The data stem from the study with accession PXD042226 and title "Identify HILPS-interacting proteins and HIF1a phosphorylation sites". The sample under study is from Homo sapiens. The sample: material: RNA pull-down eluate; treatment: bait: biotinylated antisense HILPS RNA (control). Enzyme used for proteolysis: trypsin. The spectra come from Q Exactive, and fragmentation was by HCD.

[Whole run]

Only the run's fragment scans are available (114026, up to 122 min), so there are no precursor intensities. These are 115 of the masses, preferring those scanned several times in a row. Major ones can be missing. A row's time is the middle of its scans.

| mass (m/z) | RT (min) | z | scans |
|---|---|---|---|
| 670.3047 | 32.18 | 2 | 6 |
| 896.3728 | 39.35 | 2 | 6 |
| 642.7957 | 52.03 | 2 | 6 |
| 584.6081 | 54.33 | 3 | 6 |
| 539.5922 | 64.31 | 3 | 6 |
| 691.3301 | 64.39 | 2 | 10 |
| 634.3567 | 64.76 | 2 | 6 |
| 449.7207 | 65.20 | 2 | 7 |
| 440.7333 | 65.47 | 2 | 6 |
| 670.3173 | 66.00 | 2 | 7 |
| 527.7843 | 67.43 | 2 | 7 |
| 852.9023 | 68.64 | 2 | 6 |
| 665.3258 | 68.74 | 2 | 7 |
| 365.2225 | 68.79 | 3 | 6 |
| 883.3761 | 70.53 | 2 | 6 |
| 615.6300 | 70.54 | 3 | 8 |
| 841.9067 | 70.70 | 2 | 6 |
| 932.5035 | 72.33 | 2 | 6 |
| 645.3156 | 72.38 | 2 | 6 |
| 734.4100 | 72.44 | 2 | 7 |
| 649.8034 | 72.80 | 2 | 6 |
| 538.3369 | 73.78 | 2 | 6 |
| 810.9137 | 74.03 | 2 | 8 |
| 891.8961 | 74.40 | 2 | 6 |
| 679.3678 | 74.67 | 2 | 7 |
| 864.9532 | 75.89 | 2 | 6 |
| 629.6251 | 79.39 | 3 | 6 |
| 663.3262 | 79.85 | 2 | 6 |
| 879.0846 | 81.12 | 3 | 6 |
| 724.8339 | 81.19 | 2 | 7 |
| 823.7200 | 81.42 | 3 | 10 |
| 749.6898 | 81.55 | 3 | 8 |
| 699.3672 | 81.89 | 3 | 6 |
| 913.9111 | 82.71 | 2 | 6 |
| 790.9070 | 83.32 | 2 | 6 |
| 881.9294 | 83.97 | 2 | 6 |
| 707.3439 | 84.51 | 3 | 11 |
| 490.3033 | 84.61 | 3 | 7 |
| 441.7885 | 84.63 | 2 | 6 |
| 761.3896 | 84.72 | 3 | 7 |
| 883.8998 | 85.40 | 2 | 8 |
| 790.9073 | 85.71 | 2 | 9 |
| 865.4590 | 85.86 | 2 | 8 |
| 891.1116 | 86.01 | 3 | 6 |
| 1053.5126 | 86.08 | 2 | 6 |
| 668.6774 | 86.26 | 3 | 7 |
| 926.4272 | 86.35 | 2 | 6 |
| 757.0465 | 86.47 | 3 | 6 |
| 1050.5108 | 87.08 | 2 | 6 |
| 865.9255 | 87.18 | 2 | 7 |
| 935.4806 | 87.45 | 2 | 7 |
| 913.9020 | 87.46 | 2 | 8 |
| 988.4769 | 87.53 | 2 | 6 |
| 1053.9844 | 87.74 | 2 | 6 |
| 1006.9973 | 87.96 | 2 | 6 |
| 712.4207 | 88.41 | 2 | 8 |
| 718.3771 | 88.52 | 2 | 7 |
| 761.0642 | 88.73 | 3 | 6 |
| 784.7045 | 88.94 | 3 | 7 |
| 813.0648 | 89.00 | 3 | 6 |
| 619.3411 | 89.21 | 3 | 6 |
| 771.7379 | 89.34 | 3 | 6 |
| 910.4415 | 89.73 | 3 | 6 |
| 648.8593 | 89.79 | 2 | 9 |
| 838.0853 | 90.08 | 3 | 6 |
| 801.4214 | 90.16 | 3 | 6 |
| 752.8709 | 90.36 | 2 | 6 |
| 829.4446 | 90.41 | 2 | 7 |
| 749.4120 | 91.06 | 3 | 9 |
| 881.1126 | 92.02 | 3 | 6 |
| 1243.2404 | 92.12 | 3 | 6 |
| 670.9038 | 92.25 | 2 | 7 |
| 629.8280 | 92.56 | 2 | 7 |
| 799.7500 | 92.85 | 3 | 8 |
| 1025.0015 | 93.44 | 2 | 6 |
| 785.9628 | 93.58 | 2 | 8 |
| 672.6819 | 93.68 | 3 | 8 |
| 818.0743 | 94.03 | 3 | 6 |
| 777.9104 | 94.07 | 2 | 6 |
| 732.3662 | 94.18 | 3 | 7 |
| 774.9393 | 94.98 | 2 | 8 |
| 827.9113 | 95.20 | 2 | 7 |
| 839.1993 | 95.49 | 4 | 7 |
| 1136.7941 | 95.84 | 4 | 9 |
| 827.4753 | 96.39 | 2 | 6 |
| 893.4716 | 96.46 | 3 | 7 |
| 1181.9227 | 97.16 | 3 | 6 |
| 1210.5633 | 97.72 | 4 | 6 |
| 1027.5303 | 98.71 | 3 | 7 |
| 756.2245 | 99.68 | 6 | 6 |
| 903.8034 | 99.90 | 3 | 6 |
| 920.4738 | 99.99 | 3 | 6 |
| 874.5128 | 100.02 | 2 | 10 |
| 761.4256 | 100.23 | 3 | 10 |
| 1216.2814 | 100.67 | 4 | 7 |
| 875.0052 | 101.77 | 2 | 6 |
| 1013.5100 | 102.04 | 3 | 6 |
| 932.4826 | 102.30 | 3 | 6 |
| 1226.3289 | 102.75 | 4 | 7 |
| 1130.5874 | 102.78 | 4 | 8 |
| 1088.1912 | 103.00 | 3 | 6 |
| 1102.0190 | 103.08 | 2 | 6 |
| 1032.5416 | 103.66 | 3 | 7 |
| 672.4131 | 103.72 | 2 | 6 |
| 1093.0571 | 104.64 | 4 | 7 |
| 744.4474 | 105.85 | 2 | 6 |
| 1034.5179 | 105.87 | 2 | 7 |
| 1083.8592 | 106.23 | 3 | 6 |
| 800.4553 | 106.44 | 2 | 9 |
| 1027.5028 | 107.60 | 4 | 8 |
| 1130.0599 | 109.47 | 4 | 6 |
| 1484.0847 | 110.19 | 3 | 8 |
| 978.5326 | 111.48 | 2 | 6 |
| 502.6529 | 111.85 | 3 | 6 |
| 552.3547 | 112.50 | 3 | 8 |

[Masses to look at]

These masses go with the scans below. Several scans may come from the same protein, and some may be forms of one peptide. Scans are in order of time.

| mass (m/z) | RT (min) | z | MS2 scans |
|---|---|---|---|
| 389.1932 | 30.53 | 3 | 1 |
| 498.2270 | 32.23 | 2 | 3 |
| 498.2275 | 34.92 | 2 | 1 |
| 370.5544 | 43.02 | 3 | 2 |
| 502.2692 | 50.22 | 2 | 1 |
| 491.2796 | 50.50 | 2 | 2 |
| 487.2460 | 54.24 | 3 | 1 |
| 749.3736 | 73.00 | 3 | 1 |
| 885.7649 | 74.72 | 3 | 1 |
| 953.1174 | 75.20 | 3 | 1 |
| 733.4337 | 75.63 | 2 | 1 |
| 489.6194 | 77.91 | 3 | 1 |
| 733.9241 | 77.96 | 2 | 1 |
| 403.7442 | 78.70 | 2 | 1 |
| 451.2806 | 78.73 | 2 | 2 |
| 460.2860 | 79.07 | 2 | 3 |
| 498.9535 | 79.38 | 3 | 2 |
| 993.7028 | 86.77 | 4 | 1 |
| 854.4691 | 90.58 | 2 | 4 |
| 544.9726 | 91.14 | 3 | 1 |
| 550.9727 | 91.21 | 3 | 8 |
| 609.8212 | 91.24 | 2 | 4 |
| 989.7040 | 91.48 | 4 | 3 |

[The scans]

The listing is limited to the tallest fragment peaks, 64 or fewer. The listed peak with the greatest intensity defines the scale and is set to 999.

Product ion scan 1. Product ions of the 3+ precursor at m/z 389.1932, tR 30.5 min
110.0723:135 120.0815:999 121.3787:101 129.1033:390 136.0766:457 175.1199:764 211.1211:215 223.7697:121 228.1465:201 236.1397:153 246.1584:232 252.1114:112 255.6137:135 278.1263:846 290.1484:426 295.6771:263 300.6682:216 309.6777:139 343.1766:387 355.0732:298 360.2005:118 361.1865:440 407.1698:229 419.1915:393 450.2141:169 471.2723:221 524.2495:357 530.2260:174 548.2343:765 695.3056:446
Annotated peaks: y1 +R at 175.1199, y2 +D at 290.1484, y3 +E at 419.1915, y4 +E at 548.2343, y5 +F at 695.3056, b2 +AR at 228.1465, b3 +D at 343.1766, b4 +K at 471.2723, b4^2 at 236.1397, b5^2 +F at 309.6777, y4-H2O at 530.2260, b2-NH3 at 211.1211, b5-H2O^2 at 300.6682, Imm-F at 120.0815
What it could be:
- ARDKFEEDR | 99%
Protein: Acetyl-CoA carboxylase 1 (ACACA, Q13085)

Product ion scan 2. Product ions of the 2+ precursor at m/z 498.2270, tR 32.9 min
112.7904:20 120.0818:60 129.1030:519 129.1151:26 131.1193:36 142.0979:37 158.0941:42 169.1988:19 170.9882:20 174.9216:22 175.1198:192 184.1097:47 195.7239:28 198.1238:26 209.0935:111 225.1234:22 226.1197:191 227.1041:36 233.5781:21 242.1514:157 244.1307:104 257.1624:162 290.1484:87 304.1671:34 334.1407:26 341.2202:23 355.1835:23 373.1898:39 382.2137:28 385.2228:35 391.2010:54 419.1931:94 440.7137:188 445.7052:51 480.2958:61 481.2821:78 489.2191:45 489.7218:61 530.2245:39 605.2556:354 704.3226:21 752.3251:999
Against scan 1, the neutral mass is about 170.12 Da lighter. The peaks in common include that scan's y1, y2 and y3.
Annotated peaks: y1 +R at 175.1198, y2 +D at 290.1484, y3 +E at 419.1931, y4 +E(cam) at 605.2556, y5 +F at 752.3251, y6^2 +K at 440.7137, b2 +DK at 244.1307, b3 +F at 391.2010, y1-NH3 at 158.0941, b2-H2O at 226.1197, b2-NH3 at 227.1041, b3-H2O at 373.1898, precursor-H2O^2 at 489.2191, int. FE(cam) at 334.1407, Imm-F at 120.0818, Imm-R at 129.1151
What it could be:
- DKFE(cam)EDR | 70%
Protein: Acetyl-CoA carboxylase 1 (ACACA, Q13085), if the peptide is right

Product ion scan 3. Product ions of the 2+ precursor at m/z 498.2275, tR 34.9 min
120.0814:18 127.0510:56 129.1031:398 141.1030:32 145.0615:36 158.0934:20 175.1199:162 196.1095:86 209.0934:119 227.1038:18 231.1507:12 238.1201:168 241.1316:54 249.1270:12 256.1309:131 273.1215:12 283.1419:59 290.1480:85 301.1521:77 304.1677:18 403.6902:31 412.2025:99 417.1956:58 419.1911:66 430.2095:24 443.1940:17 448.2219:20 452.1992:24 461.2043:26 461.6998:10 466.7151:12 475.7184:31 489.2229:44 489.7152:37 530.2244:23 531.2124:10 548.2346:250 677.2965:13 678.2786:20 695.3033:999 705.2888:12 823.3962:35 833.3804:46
Against scan 1, the neutral mass is about 170.12 Da lighter. The peaks in common include scan 1's y1, y2, y3, y4 and y5. Moved by the same mass: scan 1's b4 to 301.1521 (b2 here).
Annotated peaks: y1 +R at 175.1199, y2 +D at 290.1480, y3 +E at 419.1911, y4 +E at 548.2346, y5 +F at 695.3033, y6 +K at 823.3962, y6^2 at 412.2025, b2 +(cam)-DK at 301.1521, b3 +F at 448.2219, y1-NH3 at 158.0934, y2-NH3 at 273.1215, y4-H2O at 530.2244, y4-NH3 at 531.2124, y5-H2O at 677.2965, y5-NH3 at 678.2786, y6-NH3^2 at 403.6902, b2-H2O at 283.1419, b3-H2O at 430.2095, a1 at 145.0615, precursor-H2O^2 at 489.2229, precursor-NH3^2 at 489.7152, Imm-F at 120.0814
What it could be:
- (cam)-DKFEEDR | 70%
- D(cam)KFEEDR | 15%
Protein: Acetyl-CoA carboxylase 1 (ACACA, Q13085)

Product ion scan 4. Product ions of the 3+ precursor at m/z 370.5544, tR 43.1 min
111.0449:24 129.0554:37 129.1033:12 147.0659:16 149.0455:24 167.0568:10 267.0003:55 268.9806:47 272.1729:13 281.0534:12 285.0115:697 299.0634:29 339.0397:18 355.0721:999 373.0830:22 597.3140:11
Annotated peaks: y5 at 597.3140
What it could be:
- KATLVDHGIR | 50%
Protein: Acetyl-CoA carboxylase 1 (ACACA, Q13085), if the peptide is right

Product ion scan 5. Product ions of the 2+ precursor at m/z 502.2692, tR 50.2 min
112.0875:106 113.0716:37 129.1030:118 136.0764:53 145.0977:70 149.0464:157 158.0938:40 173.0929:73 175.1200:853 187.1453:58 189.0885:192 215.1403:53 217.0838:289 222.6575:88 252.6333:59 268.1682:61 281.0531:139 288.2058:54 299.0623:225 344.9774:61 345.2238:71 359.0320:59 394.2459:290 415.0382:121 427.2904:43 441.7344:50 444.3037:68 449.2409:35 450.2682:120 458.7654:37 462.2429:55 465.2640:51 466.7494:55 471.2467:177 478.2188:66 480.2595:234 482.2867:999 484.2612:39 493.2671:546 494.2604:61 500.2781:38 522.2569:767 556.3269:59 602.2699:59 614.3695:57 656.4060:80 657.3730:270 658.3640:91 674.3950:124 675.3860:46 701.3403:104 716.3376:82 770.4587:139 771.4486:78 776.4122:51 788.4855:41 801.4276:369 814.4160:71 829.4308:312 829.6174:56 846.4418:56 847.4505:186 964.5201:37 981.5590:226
Annotated peaks: y1 +R at 175.1200, y2 +I at 288.2058, y3 +G at 345.2238, y4 +H at 482.2867, y8^2 at 466.7494, b2 +AT at 173.0929, b5 +LVD(na) at 522.2569, b7 +HG at 716.3376, b8 +I at 829.4308, y1-NH3 at 158.0938, y4-NH3 at 465.2640, y5-NH3 at 602.2699, y6-NH3 at 701.3403, y7-NH3 at 814.4160, b3-H2O at 268.1682, a2 at 145.0977, a5 at 494.2604, a8 at 801.4276, precursor-H2O^2 at 493.2671, int. TL-CO at 187.1453, int. TL at 215.1403, Imm-R-NH3 at 112.0875
What it could be:
- ATLVDHGIR + a sodium ion in place of a proton (+21.982 Da) (site open) | 90%
Protein: Acetyl-CoA carboxylase 1 (ACACA, Q13085)

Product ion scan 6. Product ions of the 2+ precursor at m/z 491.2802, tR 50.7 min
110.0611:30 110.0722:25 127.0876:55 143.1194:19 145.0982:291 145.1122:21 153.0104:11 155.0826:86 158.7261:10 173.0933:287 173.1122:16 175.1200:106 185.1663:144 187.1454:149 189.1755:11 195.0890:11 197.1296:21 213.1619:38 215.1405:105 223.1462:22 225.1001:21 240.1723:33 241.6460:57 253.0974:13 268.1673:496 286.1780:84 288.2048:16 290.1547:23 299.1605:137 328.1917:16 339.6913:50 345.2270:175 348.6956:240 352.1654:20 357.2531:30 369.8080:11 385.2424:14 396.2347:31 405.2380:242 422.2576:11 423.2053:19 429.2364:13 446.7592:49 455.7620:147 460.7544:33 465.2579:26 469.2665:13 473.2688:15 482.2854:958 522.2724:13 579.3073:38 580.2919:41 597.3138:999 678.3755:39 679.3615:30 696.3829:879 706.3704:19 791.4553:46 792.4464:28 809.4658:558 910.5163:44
Against scan 5, this peptide measures about 21.98 Da lighter. Shared peaks include that scan's b2, y1, y2, y3 and y4. Shifted by that mass, divided by the ion's charge: that scan's y8^2 to 455.7620.
Annotated peaks: y1 +R at 175.1200, y2 +I at 288.2048, y3 +G at 345.2270, y4 +H at 482.2854, y4^2 at 241.6460, y5 +D at 597.3138, y5^2 at 299.1605, y6 +V at 696.3829, y6^2 at 348.6956, y7 +L at 809.4658, y7^2 at 405.2380, y8 +T at 910.5163, y8^2 at 455.7620, b2 +AT at 173.0933, b3 +L at 286.1780, b4 +V at 385.2424, y4-NH3 at 465.2579, y5-H2O at 579.3073, y5-NH3 at 580.2919, y5-H2O^2 at 290.1547, y6-H2O at 678.3755, y6-NH3 at 679.3615, y6-H2O^2 at 339.6913, y7-H2O at 791.4553, y7-NH3 at 792.4464, y7-H2O^2 at 396.2347, y8-H2O^2 at 446.7592, b2-H2O at 155.0826, b3-H2O at 268.1673, a2 at 145.0982, a4 at 357.2531, int. LV-CO at 185.1663, int. TL-CO at 187.1454, int. HG at 195.0890, int. TL-H2O at 197.1296, int. LV at 213.1619, int. TL at 215.1405, int. VDH at 352.1654, int. TLVD at 429.2364, Imm-H at 110.0722
What it could be:
- ATLVDHGIR | 99%
Protein: Acetyl-CoA carboxylase 1 (ACACA, Q13085)

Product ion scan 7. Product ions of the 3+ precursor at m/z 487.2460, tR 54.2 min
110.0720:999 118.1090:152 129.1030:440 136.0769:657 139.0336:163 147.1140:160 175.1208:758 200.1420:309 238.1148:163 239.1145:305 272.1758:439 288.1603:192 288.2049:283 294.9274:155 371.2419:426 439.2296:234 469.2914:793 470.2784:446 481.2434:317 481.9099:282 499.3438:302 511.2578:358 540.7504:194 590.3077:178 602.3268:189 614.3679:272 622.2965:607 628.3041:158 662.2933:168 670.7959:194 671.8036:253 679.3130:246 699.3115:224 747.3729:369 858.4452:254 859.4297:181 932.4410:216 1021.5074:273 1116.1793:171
Annotated peaks: y1 +R at 175.1208, y2 +P at 272.1758, y3 +V at 371.2419, y4 +K at 499.3438, y5 +D at 614.3679, y7 +DE at 858.4452, y8 +Y at 1021.5074, y8^2 at 511.2578, b2 +HT at 239.1145, b4 +SL at 439.2296, b6-H2O at 699.3115, precursor-H2O^3 at 481.2434, Imm-H at 110.0720, Imm-Y at 136.0769
What it could be:
- HTSLYDEDKVPR | 99%
Protein: Acetyl-CoA carboxylase 1 (ACACA, Q13085)

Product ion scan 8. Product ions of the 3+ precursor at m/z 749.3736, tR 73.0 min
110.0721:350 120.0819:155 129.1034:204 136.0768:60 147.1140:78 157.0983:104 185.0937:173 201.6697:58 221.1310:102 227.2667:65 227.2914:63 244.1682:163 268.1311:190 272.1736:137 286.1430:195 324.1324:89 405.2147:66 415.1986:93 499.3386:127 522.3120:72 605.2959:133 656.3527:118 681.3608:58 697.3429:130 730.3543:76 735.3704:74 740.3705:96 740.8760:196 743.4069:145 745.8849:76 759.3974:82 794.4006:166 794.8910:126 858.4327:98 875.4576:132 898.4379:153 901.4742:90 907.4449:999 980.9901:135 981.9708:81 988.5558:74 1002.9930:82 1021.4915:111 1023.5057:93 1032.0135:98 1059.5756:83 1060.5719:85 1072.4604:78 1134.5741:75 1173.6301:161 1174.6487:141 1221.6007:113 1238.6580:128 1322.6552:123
Compared with scan 7, the neutral mass is about 786.38 Da heavier. Shared peaks include scan 7's y2, y4, y7 and y8.
Annotated peaks: y2 +PR at 272.1736, y4 +KV at 499.3386, y6 +ED at 743.4069, y7 +D at 858.4327, y8 +Y at 1021.4915, y9 +L at 1134.5741, y10 +S at 1221.6007, y11 +T at 1322.6552, y14^2 +AGH at 794.4006, y16^2 +PE at 907.4449, y17^2 +F at 980.9901, b2 +SP at 185.0937, b3 +T at 286.1430, b7 at 730.3543, y16-H2O^2 at 898.4379, b3-H2O at 268.1311, b4-H2O at 415.1986, a2 at 157.0983, Imm-H at 110.0721, Imm-F at 120.0819, Imm-Y at 136.0768
What it could be:
- SPTFPEAGHTSLYDEDKVPR | 90%
Protein: Acetyl-CoA carboxylase 1 (ACACA, Q13085)

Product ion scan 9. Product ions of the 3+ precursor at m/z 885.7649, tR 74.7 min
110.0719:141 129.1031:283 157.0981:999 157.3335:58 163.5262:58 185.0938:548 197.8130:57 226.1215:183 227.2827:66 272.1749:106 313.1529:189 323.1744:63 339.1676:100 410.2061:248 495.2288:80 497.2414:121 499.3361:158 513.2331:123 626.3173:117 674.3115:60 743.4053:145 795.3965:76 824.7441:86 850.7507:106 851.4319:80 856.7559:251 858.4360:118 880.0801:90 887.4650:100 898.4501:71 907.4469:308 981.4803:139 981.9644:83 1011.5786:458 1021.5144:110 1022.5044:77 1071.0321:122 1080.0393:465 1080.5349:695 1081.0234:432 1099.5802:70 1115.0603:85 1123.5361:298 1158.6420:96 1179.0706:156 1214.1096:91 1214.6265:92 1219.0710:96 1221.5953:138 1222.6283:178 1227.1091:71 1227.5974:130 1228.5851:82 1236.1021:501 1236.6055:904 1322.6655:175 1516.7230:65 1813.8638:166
Compared with scan 8, this peptide measures about 409.17 Da heavier. The peaks in common include that scan's y2, y4, y6, y7, y8, y10, y11 and y16^2.
Annotated peaks: y2 +PR at 272.1749, y4 +KV at 499.3361, y6 +ED at 743.4053, y7 +D at 858.4360, y8 +Y at 1021.5144, y10 +SL at 1221.5953, y11 +T at 1322.6655, y13 +GH at 1516.7230, y16 +PEA at 1813.8638, y16^2 at 907.4469, y19^2 +PTF at 1080.0393, y20^2 +S at 1123.5361, y22^2 +PQ at 1236.1021, y23^3 +P at 856.7559, b2 +SP at 185.0938, b4 +PQ at 410.2061, b5 +S at 497.2414, y16-H2O^2 at 898.4501, y18-H2O^2 at 1022.5044, y19-H2O^2 at 1071.0321, y21-NH3^2 at 1179.0706, y22-H2O^2 at 1227.1091, y22-NH3^2 at 1227.5974, a2 at 157.0981, precursor-NH3^3 at 880.0801, int. PQ at 226.1215, int. PQS at 313.1529, int. PPQ at 323.1744, Imm-H at 110.0719, y19^2 13C at 1080.5349, y22^2 13C at 1236.6055
What it could be:
- SPPQSPTFPEAGHTSLYDEDKVPR | 99%
Protein: Acetyl-CoA carboxylase 1 (ACACA, Q13085)

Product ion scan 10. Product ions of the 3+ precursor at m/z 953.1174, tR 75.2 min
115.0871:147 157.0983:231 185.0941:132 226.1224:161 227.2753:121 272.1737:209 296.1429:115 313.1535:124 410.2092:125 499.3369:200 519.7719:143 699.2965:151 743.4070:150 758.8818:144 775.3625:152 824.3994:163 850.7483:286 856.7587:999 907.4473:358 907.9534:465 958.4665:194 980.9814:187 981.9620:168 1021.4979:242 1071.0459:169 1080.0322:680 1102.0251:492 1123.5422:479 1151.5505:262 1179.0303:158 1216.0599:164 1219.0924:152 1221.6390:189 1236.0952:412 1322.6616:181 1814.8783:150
Compared with scan 9, the neutral mass is about 202.06 Da heavier. Recurring here: that scan's y6, y8, y11, y16^2, y19^2, y20^2, y22^2 and y23^3. Shifted by that mass: that scan's b5 to 699.2965 (b7 here).
Annotated peaks: y2 +PR at 272.1737, y4 +KV at 499.3369, y6 +ED at 743.4070, y8 +YD at 1021.4979, y11 +TSL at 1322.6616, y13^2 +GH at 758.8818, y16^2 +PEA at 907.4473, y17^2 +F at 980.9814, y19^2 +PT at 1080.0322, y20^2 +S at 1123.5422, y22^2 +PQ at 1236.0952, y23^3 +P at 856.7587, b7 at 699.2965, int. PQS at 313.1535, y16^2 13C at 907.9534
What it could be:
- SDSPPQSPTFPEAGHTSLYDEDKVPR | 90%
Protein: Acetyl-CoA carboxylase 1 (ACACA, Q13085)

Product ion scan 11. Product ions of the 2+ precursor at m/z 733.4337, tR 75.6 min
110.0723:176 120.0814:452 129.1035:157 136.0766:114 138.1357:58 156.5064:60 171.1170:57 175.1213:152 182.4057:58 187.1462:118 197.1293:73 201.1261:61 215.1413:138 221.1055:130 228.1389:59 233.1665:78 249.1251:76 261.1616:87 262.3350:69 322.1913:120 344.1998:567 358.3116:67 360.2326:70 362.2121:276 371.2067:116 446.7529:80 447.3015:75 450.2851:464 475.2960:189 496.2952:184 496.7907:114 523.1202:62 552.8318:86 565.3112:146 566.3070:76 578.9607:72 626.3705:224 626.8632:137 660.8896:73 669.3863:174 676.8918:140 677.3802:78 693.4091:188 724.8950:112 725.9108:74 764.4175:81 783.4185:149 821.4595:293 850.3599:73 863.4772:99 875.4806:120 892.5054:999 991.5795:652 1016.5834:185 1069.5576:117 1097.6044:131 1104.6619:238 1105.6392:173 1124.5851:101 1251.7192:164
Annotated peaks: y3 +FRK at 450.2851, y4 +D at 565.3112, y5 +K at 693.4091, y6 +Q at 821.4595, y7 +A at 892.5054, y7^2 at 446.7529, y8 +V at 991.5795, y8^2 at 496.2952, y9 +L at 1104.6619, y9^2 at 552.8318, y10 +F at 1251.7192, y10^2 at 626.3705, y11^2 +T at 676.8918, b2 +LT at 215.1413, b3 +F at 362.2121, b4 +L at 475.2960, b9 at 1016.5834, y1-H2O at 129.1035, y7-NH3 at 875.4806, b2-H2O at 197.1293, b3-H2O at 344.1998, a2 at 187.1462, a4 at 447.3015, int. FL-CO at 233.1665, int. TF at 249.1251, int. FL at 261.1616, int. FLV at 360.2326, Imm-F at 120.0814
What it could be:
- LTFLVAQKDFRK | 99%
Protein: Acetyl-CoA carboxylase 1 (ACACA, Q13085)

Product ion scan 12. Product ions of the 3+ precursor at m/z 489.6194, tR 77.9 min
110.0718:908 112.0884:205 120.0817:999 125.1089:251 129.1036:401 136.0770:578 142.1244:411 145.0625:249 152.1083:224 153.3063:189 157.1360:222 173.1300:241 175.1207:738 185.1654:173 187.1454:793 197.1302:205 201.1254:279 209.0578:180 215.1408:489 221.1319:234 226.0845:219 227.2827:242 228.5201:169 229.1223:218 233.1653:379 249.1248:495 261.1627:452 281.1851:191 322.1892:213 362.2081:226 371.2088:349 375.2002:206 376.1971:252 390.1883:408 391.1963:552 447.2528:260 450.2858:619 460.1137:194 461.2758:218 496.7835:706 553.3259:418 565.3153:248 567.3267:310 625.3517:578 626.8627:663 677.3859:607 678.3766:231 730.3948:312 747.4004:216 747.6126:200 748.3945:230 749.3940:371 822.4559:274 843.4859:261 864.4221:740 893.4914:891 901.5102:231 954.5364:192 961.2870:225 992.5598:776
Relative to scan 11, the neutral mass is about 0.98 Da heavier. Shared peaks include that scan's b2, b3, y3 and y4. Shifted by that mass, divided by the ion's charge: that scan's y6 to 822.4559, y7 to 893.4914, y7^2 to 447.2528, y8 to 992.5598, y8^2 to 496.7835.
Annotated peaks: y3 +FRK at 450.2858, y4 +D at 565.3153, y6 +Q(deam)K at 822.4559, y7 +A at 893.4914, y7^2 at 447.2528, y8 +V at 992.5598, y8^2 at 496.7835, y9^2 +L at 553.3259, y10^2 +F at 626.8627, y11^2 +T at 677.3859, b2 +LT at 215.1408, b3 +F at 362.2081, y1-H2O at 129.1036, b2-H2O at 197.1302, a2 at 187.1454, Imm-R-NH3 at 112.0884, Imm-F at 120.0817
What it could be:
- LTFLVAQ(deam)KDFRK | 98%
Protein: Acetyl-CoA carboxylase 1 (ACACA, Q13085)

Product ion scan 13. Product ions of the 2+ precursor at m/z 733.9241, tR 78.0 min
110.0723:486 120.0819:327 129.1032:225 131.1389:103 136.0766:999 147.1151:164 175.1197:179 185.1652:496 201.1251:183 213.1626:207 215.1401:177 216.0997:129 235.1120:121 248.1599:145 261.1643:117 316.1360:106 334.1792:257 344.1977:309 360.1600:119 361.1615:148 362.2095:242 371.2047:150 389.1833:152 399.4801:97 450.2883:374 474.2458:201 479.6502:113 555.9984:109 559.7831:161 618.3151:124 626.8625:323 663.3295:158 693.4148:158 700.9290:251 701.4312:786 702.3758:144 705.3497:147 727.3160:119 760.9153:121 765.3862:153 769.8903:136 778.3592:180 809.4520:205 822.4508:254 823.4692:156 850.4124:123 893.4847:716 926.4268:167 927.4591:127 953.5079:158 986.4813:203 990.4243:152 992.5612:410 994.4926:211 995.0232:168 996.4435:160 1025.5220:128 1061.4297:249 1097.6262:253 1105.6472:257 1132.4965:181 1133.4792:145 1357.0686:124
The same neutral mass as scan 12, in a different charge state and at about the same time. Shared peaks include that scan's b2, b3, y3, y6, y7, y8 and y10^2.
Annotated peaks: y1 +K at 147.1151, y3 +FR at 450.2883, y5 +KD at 693.4148, y6 +Q(deam) at 822.4508, y7 +A at 893.4847, y8 +V at 992.5612, y9 +L at 1105.6472, y10^2 +F at 626.8625, b2 +LT at 215.1401, b3 +F at 362.2095, y1-H2O at 129.1032, b3-H2O at 344.1977, Imm-F at 120.0819
What it could be:
- LTFLVAQ(deam)KDFRK | 99%
Protein: Acetyl-CoA carboxylase 1 (ACACA, Q13085)

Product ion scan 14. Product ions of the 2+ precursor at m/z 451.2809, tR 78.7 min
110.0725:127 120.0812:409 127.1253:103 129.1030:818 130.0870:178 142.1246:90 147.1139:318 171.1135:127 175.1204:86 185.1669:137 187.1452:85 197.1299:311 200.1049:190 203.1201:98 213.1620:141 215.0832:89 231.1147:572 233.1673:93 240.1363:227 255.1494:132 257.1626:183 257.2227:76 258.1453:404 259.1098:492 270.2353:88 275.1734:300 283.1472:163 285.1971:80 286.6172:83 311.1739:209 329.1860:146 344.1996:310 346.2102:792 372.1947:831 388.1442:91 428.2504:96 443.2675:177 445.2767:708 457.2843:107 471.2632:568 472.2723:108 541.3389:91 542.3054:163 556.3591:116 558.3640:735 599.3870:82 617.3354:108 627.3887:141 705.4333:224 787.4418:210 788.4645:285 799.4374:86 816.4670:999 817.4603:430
Annotated peaks: y1 +K at 147.1139, y2 +Q at 275.1734, y3 +A at 346.2102, y4 +V at 445.2767, y5 +L at 558.3640, y6 +F at 705.4333, y7 +T(-h2o) at 788.4645, b2 +LT(-h2o) at 197.1299, b3 +F at 344.1996, b4 +L at 457.2843, b6 +VA at 627.3887, y1-H2O at 129.1030, y1-NH3 at 130.0870, y2-H2O at 257.1626, y2-NH3 at 258.1453, y3-NH3 at 329.1860, y4-NH3 at 428.2504, y5-NH3 at 541.3389, int. VA at 171.1135, int. LV-CO at 185.1669, int. AQ at 200.1049, int. T(-h2o)F-CO at 203.1201, int. LV at 213.1620, int. T(-h2o)F at 231.1147, int. T(-h2o)FLV at 443.2675, Imm-F at 120.0812
What it could be:
- LT(-h2o)FLVAQK | 90%
Protein: Acetyl-CoA carboxylase 1 (ACACA, Q13085)

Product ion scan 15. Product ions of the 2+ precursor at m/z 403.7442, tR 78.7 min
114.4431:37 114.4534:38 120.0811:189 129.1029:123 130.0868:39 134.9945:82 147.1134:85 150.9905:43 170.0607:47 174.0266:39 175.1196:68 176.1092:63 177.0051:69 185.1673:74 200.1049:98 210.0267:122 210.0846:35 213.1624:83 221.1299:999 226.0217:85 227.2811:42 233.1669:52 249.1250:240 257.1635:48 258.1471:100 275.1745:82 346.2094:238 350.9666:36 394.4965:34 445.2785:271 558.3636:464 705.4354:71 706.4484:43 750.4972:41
Relative to scan 14, this peptide measures about 95.07 Da lighter. Recurring here: that scan's y1, y2, y3, y4, y5 and y6. Moved by the same mass: scan 14's b3 to 249.1250 (b2 here).
Annotated peaks: y1 +K at 147.1134, y2 +Q at 275.1745, y3 +A at 346.2094, y4 +V at 445.2785, y5 +L at 558.3636, y6 +F at 705.4354, b2 +TF at 249.1250, y1-H2O at 129.1029, y1-NH3 at 130.0868, y2-H2O at 257.1635, y2-NH3 at 258.1471, a2 at 221.1299, int. LV-CO at 185.1673, int. AQ at 200.1049, int. LV at 213.1624, Imm-F at 120.0811
What it could be:
- TFLVAQK | 99%
Protein: Acetyl-CoA carboxylase 1 (ACACA, Q13085)

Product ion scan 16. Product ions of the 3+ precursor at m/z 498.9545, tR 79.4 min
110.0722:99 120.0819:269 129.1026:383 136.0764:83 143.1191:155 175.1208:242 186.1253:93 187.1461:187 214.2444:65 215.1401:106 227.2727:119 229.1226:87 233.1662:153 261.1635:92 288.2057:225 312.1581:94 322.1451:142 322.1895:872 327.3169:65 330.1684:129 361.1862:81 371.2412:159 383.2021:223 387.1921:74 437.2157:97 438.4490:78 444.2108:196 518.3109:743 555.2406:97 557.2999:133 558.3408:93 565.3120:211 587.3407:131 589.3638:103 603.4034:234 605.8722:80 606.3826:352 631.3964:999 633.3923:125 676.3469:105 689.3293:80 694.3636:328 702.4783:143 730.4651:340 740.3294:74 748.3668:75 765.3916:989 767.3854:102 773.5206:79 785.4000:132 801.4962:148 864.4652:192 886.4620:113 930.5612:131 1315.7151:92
Annotated peaks: y1 +R at 175.1208, y2 +F at 322.1895, y3 +D at 437.2157, y4 +K at 565.3120, y5 +Q(deam) at 694.3636, y6 +A at 765.3916, y6^2 at 383.2021, y7 +V at 864.4652, b3 +RLT at 371.2412, b3^2 at 186.1253, b4 +F at 518.3109, b5 +L at 631.3964, b6 +V at 730.4651, b7 +A at 801.4962, b8 +Q(deam) at 930.5612, b10^2 +KD at 587.3407, y5-H2O at 676.3469, y6-NH3 at 748.3668, a5 at 603.4034, int. LT-CO at 187.1461, int. LT at 215.1401, int. FL-CO at 233.1662, int. FL at 261.1635, int. AQ(deam)KD at 444.2108, Imm-F at 120.0819
What it could be:
- RLTFLVAQ(deam)KDFR | 99%
Protein: Acetyl-CoA carboxylase 1 (ACACA, Q13085)

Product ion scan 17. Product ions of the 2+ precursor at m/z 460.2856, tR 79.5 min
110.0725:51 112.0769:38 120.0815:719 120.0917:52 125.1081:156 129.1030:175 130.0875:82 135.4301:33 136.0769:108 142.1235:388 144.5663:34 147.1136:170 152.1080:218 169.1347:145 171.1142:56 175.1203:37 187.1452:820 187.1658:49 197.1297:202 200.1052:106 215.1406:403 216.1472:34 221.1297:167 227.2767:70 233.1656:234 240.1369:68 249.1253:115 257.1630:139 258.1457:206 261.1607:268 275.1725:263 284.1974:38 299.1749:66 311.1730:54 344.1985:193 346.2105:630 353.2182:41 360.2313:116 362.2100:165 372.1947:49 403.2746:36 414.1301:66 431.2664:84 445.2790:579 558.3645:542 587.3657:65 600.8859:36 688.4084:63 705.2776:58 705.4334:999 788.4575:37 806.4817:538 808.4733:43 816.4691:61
Compared with scan 14, this peptide measures about 18.01 Da heavier. The peaks in common include scan 14's y1, y2, y3, y4, y5 and y6. Shifted by that mass: that scan's b2 to 215.1406, b3 to 362.2100, y7 to 806.4817.
Annotated peaks: y1 +K at 147.1136, y2 +Q at 275.1725, y3 +A at 346.2105, y4 +V at 445.2790, y5 +L at 558.3645, y6 +F at 705.4334, y6^2 at 353.2182, y7 +T at 806.4817, b2 +LT at 215.1406, b3 +F at 362.2100, y1-H2O at 129.1030, y1-NH3 at 130.0875, y2-H2O at 257.1630, y2-NH3 at 258.1457, y6-NH3 at 688.4084, b2-H2O at 197.1297, b3-H2O at 344.1985, a2 at 187.1452, int. VA at 171.1142, int. AQ at 200.1052, int. TF-CO at 221.1297, int. FL-CO at 233.1656, int. TF at 249.1253, int. FL at 261.1607, int. LVA at 284.1974, int. VAQ at 299.1749, int. FLV at 360.2313, int. FLVA at 431.2664, Imm-F at 120.0815
What it could be:
- LTFLVAQK | 99%
Protein: Acetyl-CoA carboxylase 1 (ACACA, Q13085)

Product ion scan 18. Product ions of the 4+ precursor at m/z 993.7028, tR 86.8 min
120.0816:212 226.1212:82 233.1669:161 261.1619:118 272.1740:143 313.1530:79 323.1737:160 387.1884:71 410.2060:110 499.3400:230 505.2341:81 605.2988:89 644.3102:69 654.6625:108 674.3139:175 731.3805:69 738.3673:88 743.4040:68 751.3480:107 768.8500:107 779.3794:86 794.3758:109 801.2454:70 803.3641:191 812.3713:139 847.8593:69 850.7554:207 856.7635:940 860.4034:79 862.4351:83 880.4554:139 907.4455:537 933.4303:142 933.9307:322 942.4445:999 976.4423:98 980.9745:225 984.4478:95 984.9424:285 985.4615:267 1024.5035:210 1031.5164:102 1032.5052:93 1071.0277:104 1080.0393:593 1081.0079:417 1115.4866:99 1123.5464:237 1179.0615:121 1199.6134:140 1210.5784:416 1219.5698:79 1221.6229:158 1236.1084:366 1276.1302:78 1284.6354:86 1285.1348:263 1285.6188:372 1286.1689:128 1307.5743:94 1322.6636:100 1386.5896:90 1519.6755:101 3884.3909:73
Compared with scan 10, this peptide measures about 1114.45 Da heavier. Recurring here: that scan's y6, y11, y16^2, y17^2, y19^2, y20^2, y22^2 and y23^3.
Annotated peaks: y2 +PR at 272.1740, y4 +KV at 499.3400, y6 +ED at 743.4040, y10 at 1221.6229, y11 +T at 1322.6636, y16^2 at 907.4455, y16^3 at 605.2988, y17^2 +F at 980.9745, y18^2 +T at 1031.5164, y19^2 +P at 1080.0393, y20^2 +S at 1123.5464, y22^2 +PQ at 1236.1084, y23^2 +P at 1284.6354, y23^3 at 856.7635, b2 +IF at 261.1619, b4 +DE at 505.2341, b6 +VM(ox) at 751.3480, b9 +GC(cam)F at 1115.4866, y19-H2O^2 at 1071.0277, y21-NH3^2 at 1179.0615, y23-NH3^2 at 1276.1302, a2 at 233.1669, int. PQ at 226.1212, int. PQS at 313.1530, int. PPQ at 323.1737, int. SPPQ at 410.2060, Imm-F at 120.0816
What it could be:
- IFDEVM(ox)GC(cam)FSDSPPQSPTFPEAGHTSLYDEDKVPR | 90%
Protein: Acetyl-CoA carboxylase 1 (ACACA, Q13085)

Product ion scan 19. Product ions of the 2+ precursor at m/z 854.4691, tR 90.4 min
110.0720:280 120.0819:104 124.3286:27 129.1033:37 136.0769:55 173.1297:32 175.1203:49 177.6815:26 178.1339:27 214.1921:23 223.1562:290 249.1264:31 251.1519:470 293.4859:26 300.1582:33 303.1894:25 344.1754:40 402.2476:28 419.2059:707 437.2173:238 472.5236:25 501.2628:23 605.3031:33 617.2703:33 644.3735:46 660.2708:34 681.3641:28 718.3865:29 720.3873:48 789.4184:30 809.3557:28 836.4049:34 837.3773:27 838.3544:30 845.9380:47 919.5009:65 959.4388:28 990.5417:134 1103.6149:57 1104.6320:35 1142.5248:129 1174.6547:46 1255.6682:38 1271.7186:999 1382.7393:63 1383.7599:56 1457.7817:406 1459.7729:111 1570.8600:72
Annotated peaks: y1 +R at 175.1203, y3 +LN at 402.2476, y5 +LE at 644.3735, y7 +FQ at 919.5009, y8 +A at 990.5417, y9 +L at 1103.6149, y10 +A at 1174.6547, y11 +P at 1271.7186, y12 +E(cam) at 1457.7817, y13 +L at 1570.8600, b2 +HL at 251.1519, b3 +E(cam) at 437.2173, b5 +PA at 605.3031, b6 +L at 718.3865, b7 +A at 789.4184, y12-H2O^2 at 720.3873, b3-H2O at 419.2059, a2 at 223.1562, precursor-NH3^2 at 845.9380, int. LE(cam) at 300.1582, Imm-H at 110.0720, Imm-F at 120.0819
What it could be:
- HLE(cam)PALAFQLELNR | 90%
Protein: Acetyl-CoA carboxylase 1 (ACACA, Q13085) (or a close relative)

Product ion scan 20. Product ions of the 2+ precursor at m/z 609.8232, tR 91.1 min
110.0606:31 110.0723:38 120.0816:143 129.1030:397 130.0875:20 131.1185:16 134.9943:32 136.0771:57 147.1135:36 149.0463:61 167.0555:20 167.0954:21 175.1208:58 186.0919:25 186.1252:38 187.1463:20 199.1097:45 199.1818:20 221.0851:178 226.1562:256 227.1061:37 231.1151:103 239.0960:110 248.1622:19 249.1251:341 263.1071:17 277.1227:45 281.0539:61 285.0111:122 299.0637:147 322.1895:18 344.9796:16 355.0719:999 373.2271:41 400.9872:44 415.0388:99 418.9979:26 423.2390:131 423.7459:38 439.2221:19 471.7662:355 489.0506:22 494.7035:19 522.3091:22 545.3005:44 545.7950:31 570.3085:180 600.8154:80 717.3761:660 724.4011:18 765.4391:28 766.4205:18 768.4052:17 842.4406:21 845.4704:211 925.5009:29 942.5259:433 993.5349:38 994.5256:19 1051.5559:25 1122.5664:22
Annotated peaks: y1 +R at 175.1208, y2 +F at 322.1895, y3 +T at 423.2390, y4 +F at 570.3085, y5 +F at 717.3761, y6 +K at 845.4704, y7 +P at 942.5259, y7^2 at 471.7662, y8^2 +F at 545.3005, b2 +EF at 277.1227, y7-NH3 at 925.5009, a2 at 249.1251, precursor-H2O^2 at 600.8154, int. PK at 226.1562, int. FPK at 373.2271, Imm-F at 120.0816
What it could be:
- EFPKFFTFR | 99%
Protein: Acetyl-CoA carboxylase 1 (ACACA, Q13085) (or a close relative)

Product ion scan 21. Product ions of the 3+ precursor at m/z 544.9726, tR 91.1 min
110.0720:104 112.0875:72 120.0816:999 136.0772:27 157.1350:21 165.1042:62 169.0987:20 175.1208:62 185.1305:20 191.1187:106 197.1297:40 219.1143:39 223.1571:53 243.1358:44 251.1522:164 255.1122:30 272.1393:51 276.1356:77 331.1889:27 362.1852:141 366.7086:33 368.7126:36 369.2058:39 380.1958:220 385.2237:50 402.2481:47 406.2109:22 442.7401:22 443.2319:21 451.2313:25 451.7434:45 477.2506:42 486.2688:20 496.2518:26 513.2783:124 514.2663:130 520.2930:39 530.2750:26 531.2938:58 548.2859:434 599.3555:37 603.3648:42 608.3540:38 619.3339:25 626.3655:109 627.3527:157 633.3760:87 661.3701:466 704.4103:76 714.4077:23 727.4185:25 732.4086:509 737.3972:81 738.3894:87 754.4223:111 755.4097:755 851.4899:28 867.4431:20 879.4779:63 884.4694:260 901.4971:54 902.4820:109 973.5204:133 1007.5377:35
Against scan 19, the neutral mass is about 75.03 Da lighter. Shared peaks include that scan's b2, y1 and y3.
Annotated peaks: y1 +R at 175.1208, y3 +LN at 402.2481, y4 +E(-h2o) at 513.2783, y5 +L at 626.3655, y6 +Q at 754.4223, y7 +F at 901.4971, y11^2 at 627.3527, b2 +HL at 251.1522, b3 +E at 380.1958, b4 +P at 477.2506, b5 +A at 548.2859, b6 +L at 661.3701, b6^2 at 331.1889, b7 +A at 732.4086, b7^2 at 366.7086, b8 +F at 879.4779, b9 +Q at 1007.5377, y2-NH3 at 272.1393, y3-NH3 at 385.2237, y4-NH3 at 496.2518, y5-H2O at 608.3540, y6-NH3 at 737.3972, y6-H2O^2 at 368.7126, y6-NH3^2 at 369.2058, y7-NH3 at 884.4694, y7-NH3^2 at 442.7401, b3-H2O at 362.1852, b5-H2O at 530.2750, a2 at 223.1571, a5 at 520.2930, a6 at 633.3760, a7 at 704.4103, int. AL-CO at 157.1350, int. PA at 169.0987, int. AL at 185.1305, int. AF-CO at 191.1187, int. AF at 219.1143, int. LE at 243.1358, int. FQ at 276.1356, Imm-H at 110.0720, Imm-R-NH3 at 112.0875, Imm-F at 120.0816
What it could be:
- HLEPALAFQLE(-h2o)LNR | 85%
Protein: Acetyl-CoA carboxylase 1 (ACACA, Q13085) (or a close relative)

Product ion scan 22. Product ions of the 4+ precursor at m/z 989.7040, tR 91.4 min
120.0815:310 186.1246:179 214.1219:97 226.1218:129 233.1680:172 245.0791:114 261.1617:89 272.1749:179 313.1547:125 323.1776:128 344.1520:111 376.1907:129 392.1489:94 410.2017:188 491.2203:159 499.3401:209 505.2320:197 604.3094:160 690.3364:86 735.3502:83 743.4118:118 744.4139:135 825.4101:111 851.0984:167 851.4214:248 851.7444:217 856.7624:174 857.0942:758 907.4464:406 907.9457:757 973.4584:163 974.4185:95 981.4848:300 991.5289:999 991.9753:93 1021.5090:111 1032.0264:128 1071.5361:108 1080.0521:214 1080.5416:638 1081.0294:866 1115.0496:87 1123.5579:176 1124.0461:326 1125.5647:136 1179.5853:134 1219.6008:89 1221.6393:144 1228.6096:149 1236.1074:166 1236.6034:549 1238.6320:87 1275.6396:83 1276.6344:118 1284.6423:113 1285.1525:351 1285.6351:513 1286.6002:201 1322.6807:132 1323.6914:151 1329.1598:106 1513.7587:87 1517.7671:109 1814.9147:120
Against scan 18, this peptide measures about 16.00 Da lighter. Recurring here: scan 18's y10, y11, y16^2, y19^2, y20^2, y22^2, y23^2 and y23^3. Moved by the same mass: scan 18's b6 to 735.3502.
Annotated peaks: y2 +PR at 272.1749, y3^2 +V at 186.1246, y4 +K at 499.3401, y6 +ED at 743.4118, y8 +YD at 1021.5090, y10 +SL at 1221.6393, y11 +T at 1322.6807, y16^2 at 907.4464, y19^2 +PTF at 1080.0521, y20^2 +S at 1123.5579, y22^2 +PQ at 1236.1074, y23^2 +P at 1284.6423, y23^3 at 856.7624, b2 +IF at 261.1617, b3 +D at 376.1907, b4 +E at 505.2320, b5 +V at 604.3094, b6 +M at 735.3502, y19-NH3^2 at 1071.5361, y20-NH3^2 at 1115.0496, y23-H2O^2 at 1275.6396, a2 at 233.1680, int. PQS at 313.1547, int. PPQ at 323.1776, int. DEV at 344.1520, int. FDE at 392.1489, int. FDEV at 491.2203, Imm-F at 120.0815, y16^2 13C at 907.9457, y11 13C at 1323.6914
What it could be:
- IFDEVMGC(cam)FSDSPPQSPTFPEAGHTSLYDEDKVPR | 90%
Protein: Acetyl-CoA carboxylase 1 (ACACA, Q13085)

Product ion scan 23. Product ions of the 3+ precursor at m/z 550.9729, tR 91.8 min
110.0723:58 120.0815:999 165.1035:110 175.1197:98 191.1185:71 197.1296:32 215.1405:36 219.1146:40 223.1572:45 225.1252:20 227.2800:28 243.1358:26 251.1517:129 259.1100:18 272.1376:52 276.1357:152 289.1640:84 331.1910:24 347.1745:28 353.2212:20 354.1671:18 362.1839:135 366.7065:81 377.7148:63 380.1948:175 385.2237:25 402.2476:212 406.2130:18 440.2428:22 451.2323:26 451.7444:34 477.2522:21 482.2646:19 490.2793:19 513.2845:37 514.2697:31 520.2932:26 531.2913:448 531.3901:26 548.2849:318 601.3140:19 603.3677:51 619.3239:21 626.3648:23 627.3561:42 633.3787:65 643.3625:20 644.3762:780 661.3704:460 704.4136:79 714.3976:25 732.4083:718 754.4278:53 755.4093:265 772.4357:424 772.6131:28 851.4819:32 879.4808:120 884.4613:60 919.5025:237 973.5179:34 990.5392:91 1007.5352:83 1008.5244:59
Relative to scan 19, this peptide measures about 57.03 Da lighter. Recurring here: that scan's b2, y1, y3, y5, y7 and y8. Shifted by that mass: that scan's b3 to 380.1948, b5 to 548.2849, b6 to 661.3704, b7 to 732.4083.
Annotated peaks: y1 +R at 175.1197, y2 +N at 289.1640, y3 +L at 402.2476, y4 +E at 531.2913, y5 +L at 644.3762, y6 +Q at 772.4357, y7 +F at 919.5025, y8 +A at 990.5392, b2 +HL at 251.1517, b3 +E at 380.1948, b4 +P at 477.2522, b5 +A at 548.2849, b6 +L at 661.3704, b6^2 at 331.1910, b7 +A at 732.4083, b7^2 at 366.7065, b8 +F at 879.4808, b8^2 at 440.2428, b9 +Q at 1007.5352, y2-NH3 at 272.1376, y3-NH3 at 385.2237, y4-H2O at 513.2845, y4-NH3 at 514.2697, y5-H2O at 626.3648, y6-H2O at 754.4278, y6-NH3 at 755.4093, y6-H2O^2 at 377.7148, y7-NH3^2 at 451.7444, y8-NH3 at 973.5179, b3-H2O at 362.1839, b6-H2O at 643.3625, b7-H2O at 714.3976, a2 at 223.1572, a5 at 520.2932, a6 at 633.3787, a7 at 704.4136, a8 at 851.4819, int. AF-CO at 191.1185, int. LE-CO at 215.1405, int. AF at 219.1146, int. LE-H2O at 225.1252, int. LE at 243.1358, int. FQ at 276.1357, int. AFQ at 347.1745, int. PALA at 353.2212, Imm-H at 110.0723, Imm-F at 120.0815
What it could be:
- HLEPALAFQLELNR | 99%
Protein: Acetyl-CoA carboxylase 1 (ACACA, Q13085) (or a close relative)

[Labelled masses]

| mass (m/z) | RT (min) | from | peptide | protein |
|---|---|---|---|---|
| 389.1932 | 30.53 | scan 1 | ARDKFEEDR | ACACA |
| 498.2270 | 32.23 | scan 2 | DKFE(cam)EDR (uncertain) | ACACA, if the peptide is right |
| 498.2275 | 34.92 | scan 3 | (cam)-DKFEEDR (site uncertain) | ACACA |
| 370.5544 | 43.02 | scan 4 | KATLVDHGIR (only a guess) | ACACA, if the peptide is right |
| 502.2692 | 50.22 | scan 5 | ATLVDHGIR with a sodium ion in place of a proton (+21.982 Da) (unlocalised) | ACACA |
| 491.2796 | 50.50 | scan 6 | ATLVDHGIR | ACACA |
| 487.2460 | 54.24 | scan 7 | HTSLYDEDKVPR | ACACA |
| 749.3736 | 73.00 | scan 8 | SPTFPEAGHTSLYDEDKVPR | ACACA |
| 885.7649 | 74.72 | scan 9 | SPPQSPTFPEAGHTSLYDEDKVPR | ACACA |
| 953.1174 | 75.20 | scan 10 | SDSPPQSPTFPEAGHTSLYDEDKVPR | ACACA |
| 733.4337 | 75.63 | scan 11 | LTFLVAQKDFRK | ACACA |
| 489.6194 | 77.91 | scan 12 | LTFLVAQ(deam)KDFRK | ACACA |
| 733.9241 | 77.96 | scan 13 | LTFLVAQ(deam)KDFRK | ACACA |
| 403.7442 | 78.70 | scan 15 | TFLVAQK | ACACA |
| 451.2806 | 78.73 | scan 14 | LT(-h2o)FLVAQK | ACACA |
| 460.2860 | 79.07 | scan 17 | LTFLVAQK | ACACA |
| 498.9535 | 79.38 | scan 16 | RLTFLVAQ(deam)KDFR | ACACA |
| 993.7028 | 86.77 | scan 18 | IFDEVM(ox)GC(cam)FSDSPPQSPTFPEAGHTSLYDEDKVPR | ACACA |
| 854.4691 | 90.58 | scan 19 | HLE(cam)PALAFQLELNR | ACACA (or a close relative) |
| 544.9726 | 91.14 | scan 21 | HLEPALAFQLE(-h2o)LNR | ACACA (or a close relative) |
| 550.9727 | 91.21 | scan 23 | HLEPALAFQLELNR | ACACA (or a close relative) |
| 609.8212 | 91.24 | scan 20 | EFPKFFTFR | ACACA (or a close relative) |
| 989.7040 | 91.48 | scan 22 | IFDEVMGC(cam)FSDSPPQSPTFPEAGHTSLYDEDKVPR | ACACA |

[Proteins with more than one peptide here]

- Scans 1, 3, 5, 6, 7, 8, 9, 10, 11, 12, 13, 14, 15, 16, 17, 18, 19, 20, 21, 22 and 23: 14 peptides of Acetyl-CoA carboxylase 1 (ACACA, Q13085). These scans cover residues 1248-1282, 1317-1338, 1351-1368 and 1372-1385 of its 2346 residues. 2 of the peptides could also come from a close relative. Scans 2 and 4 may belong here too.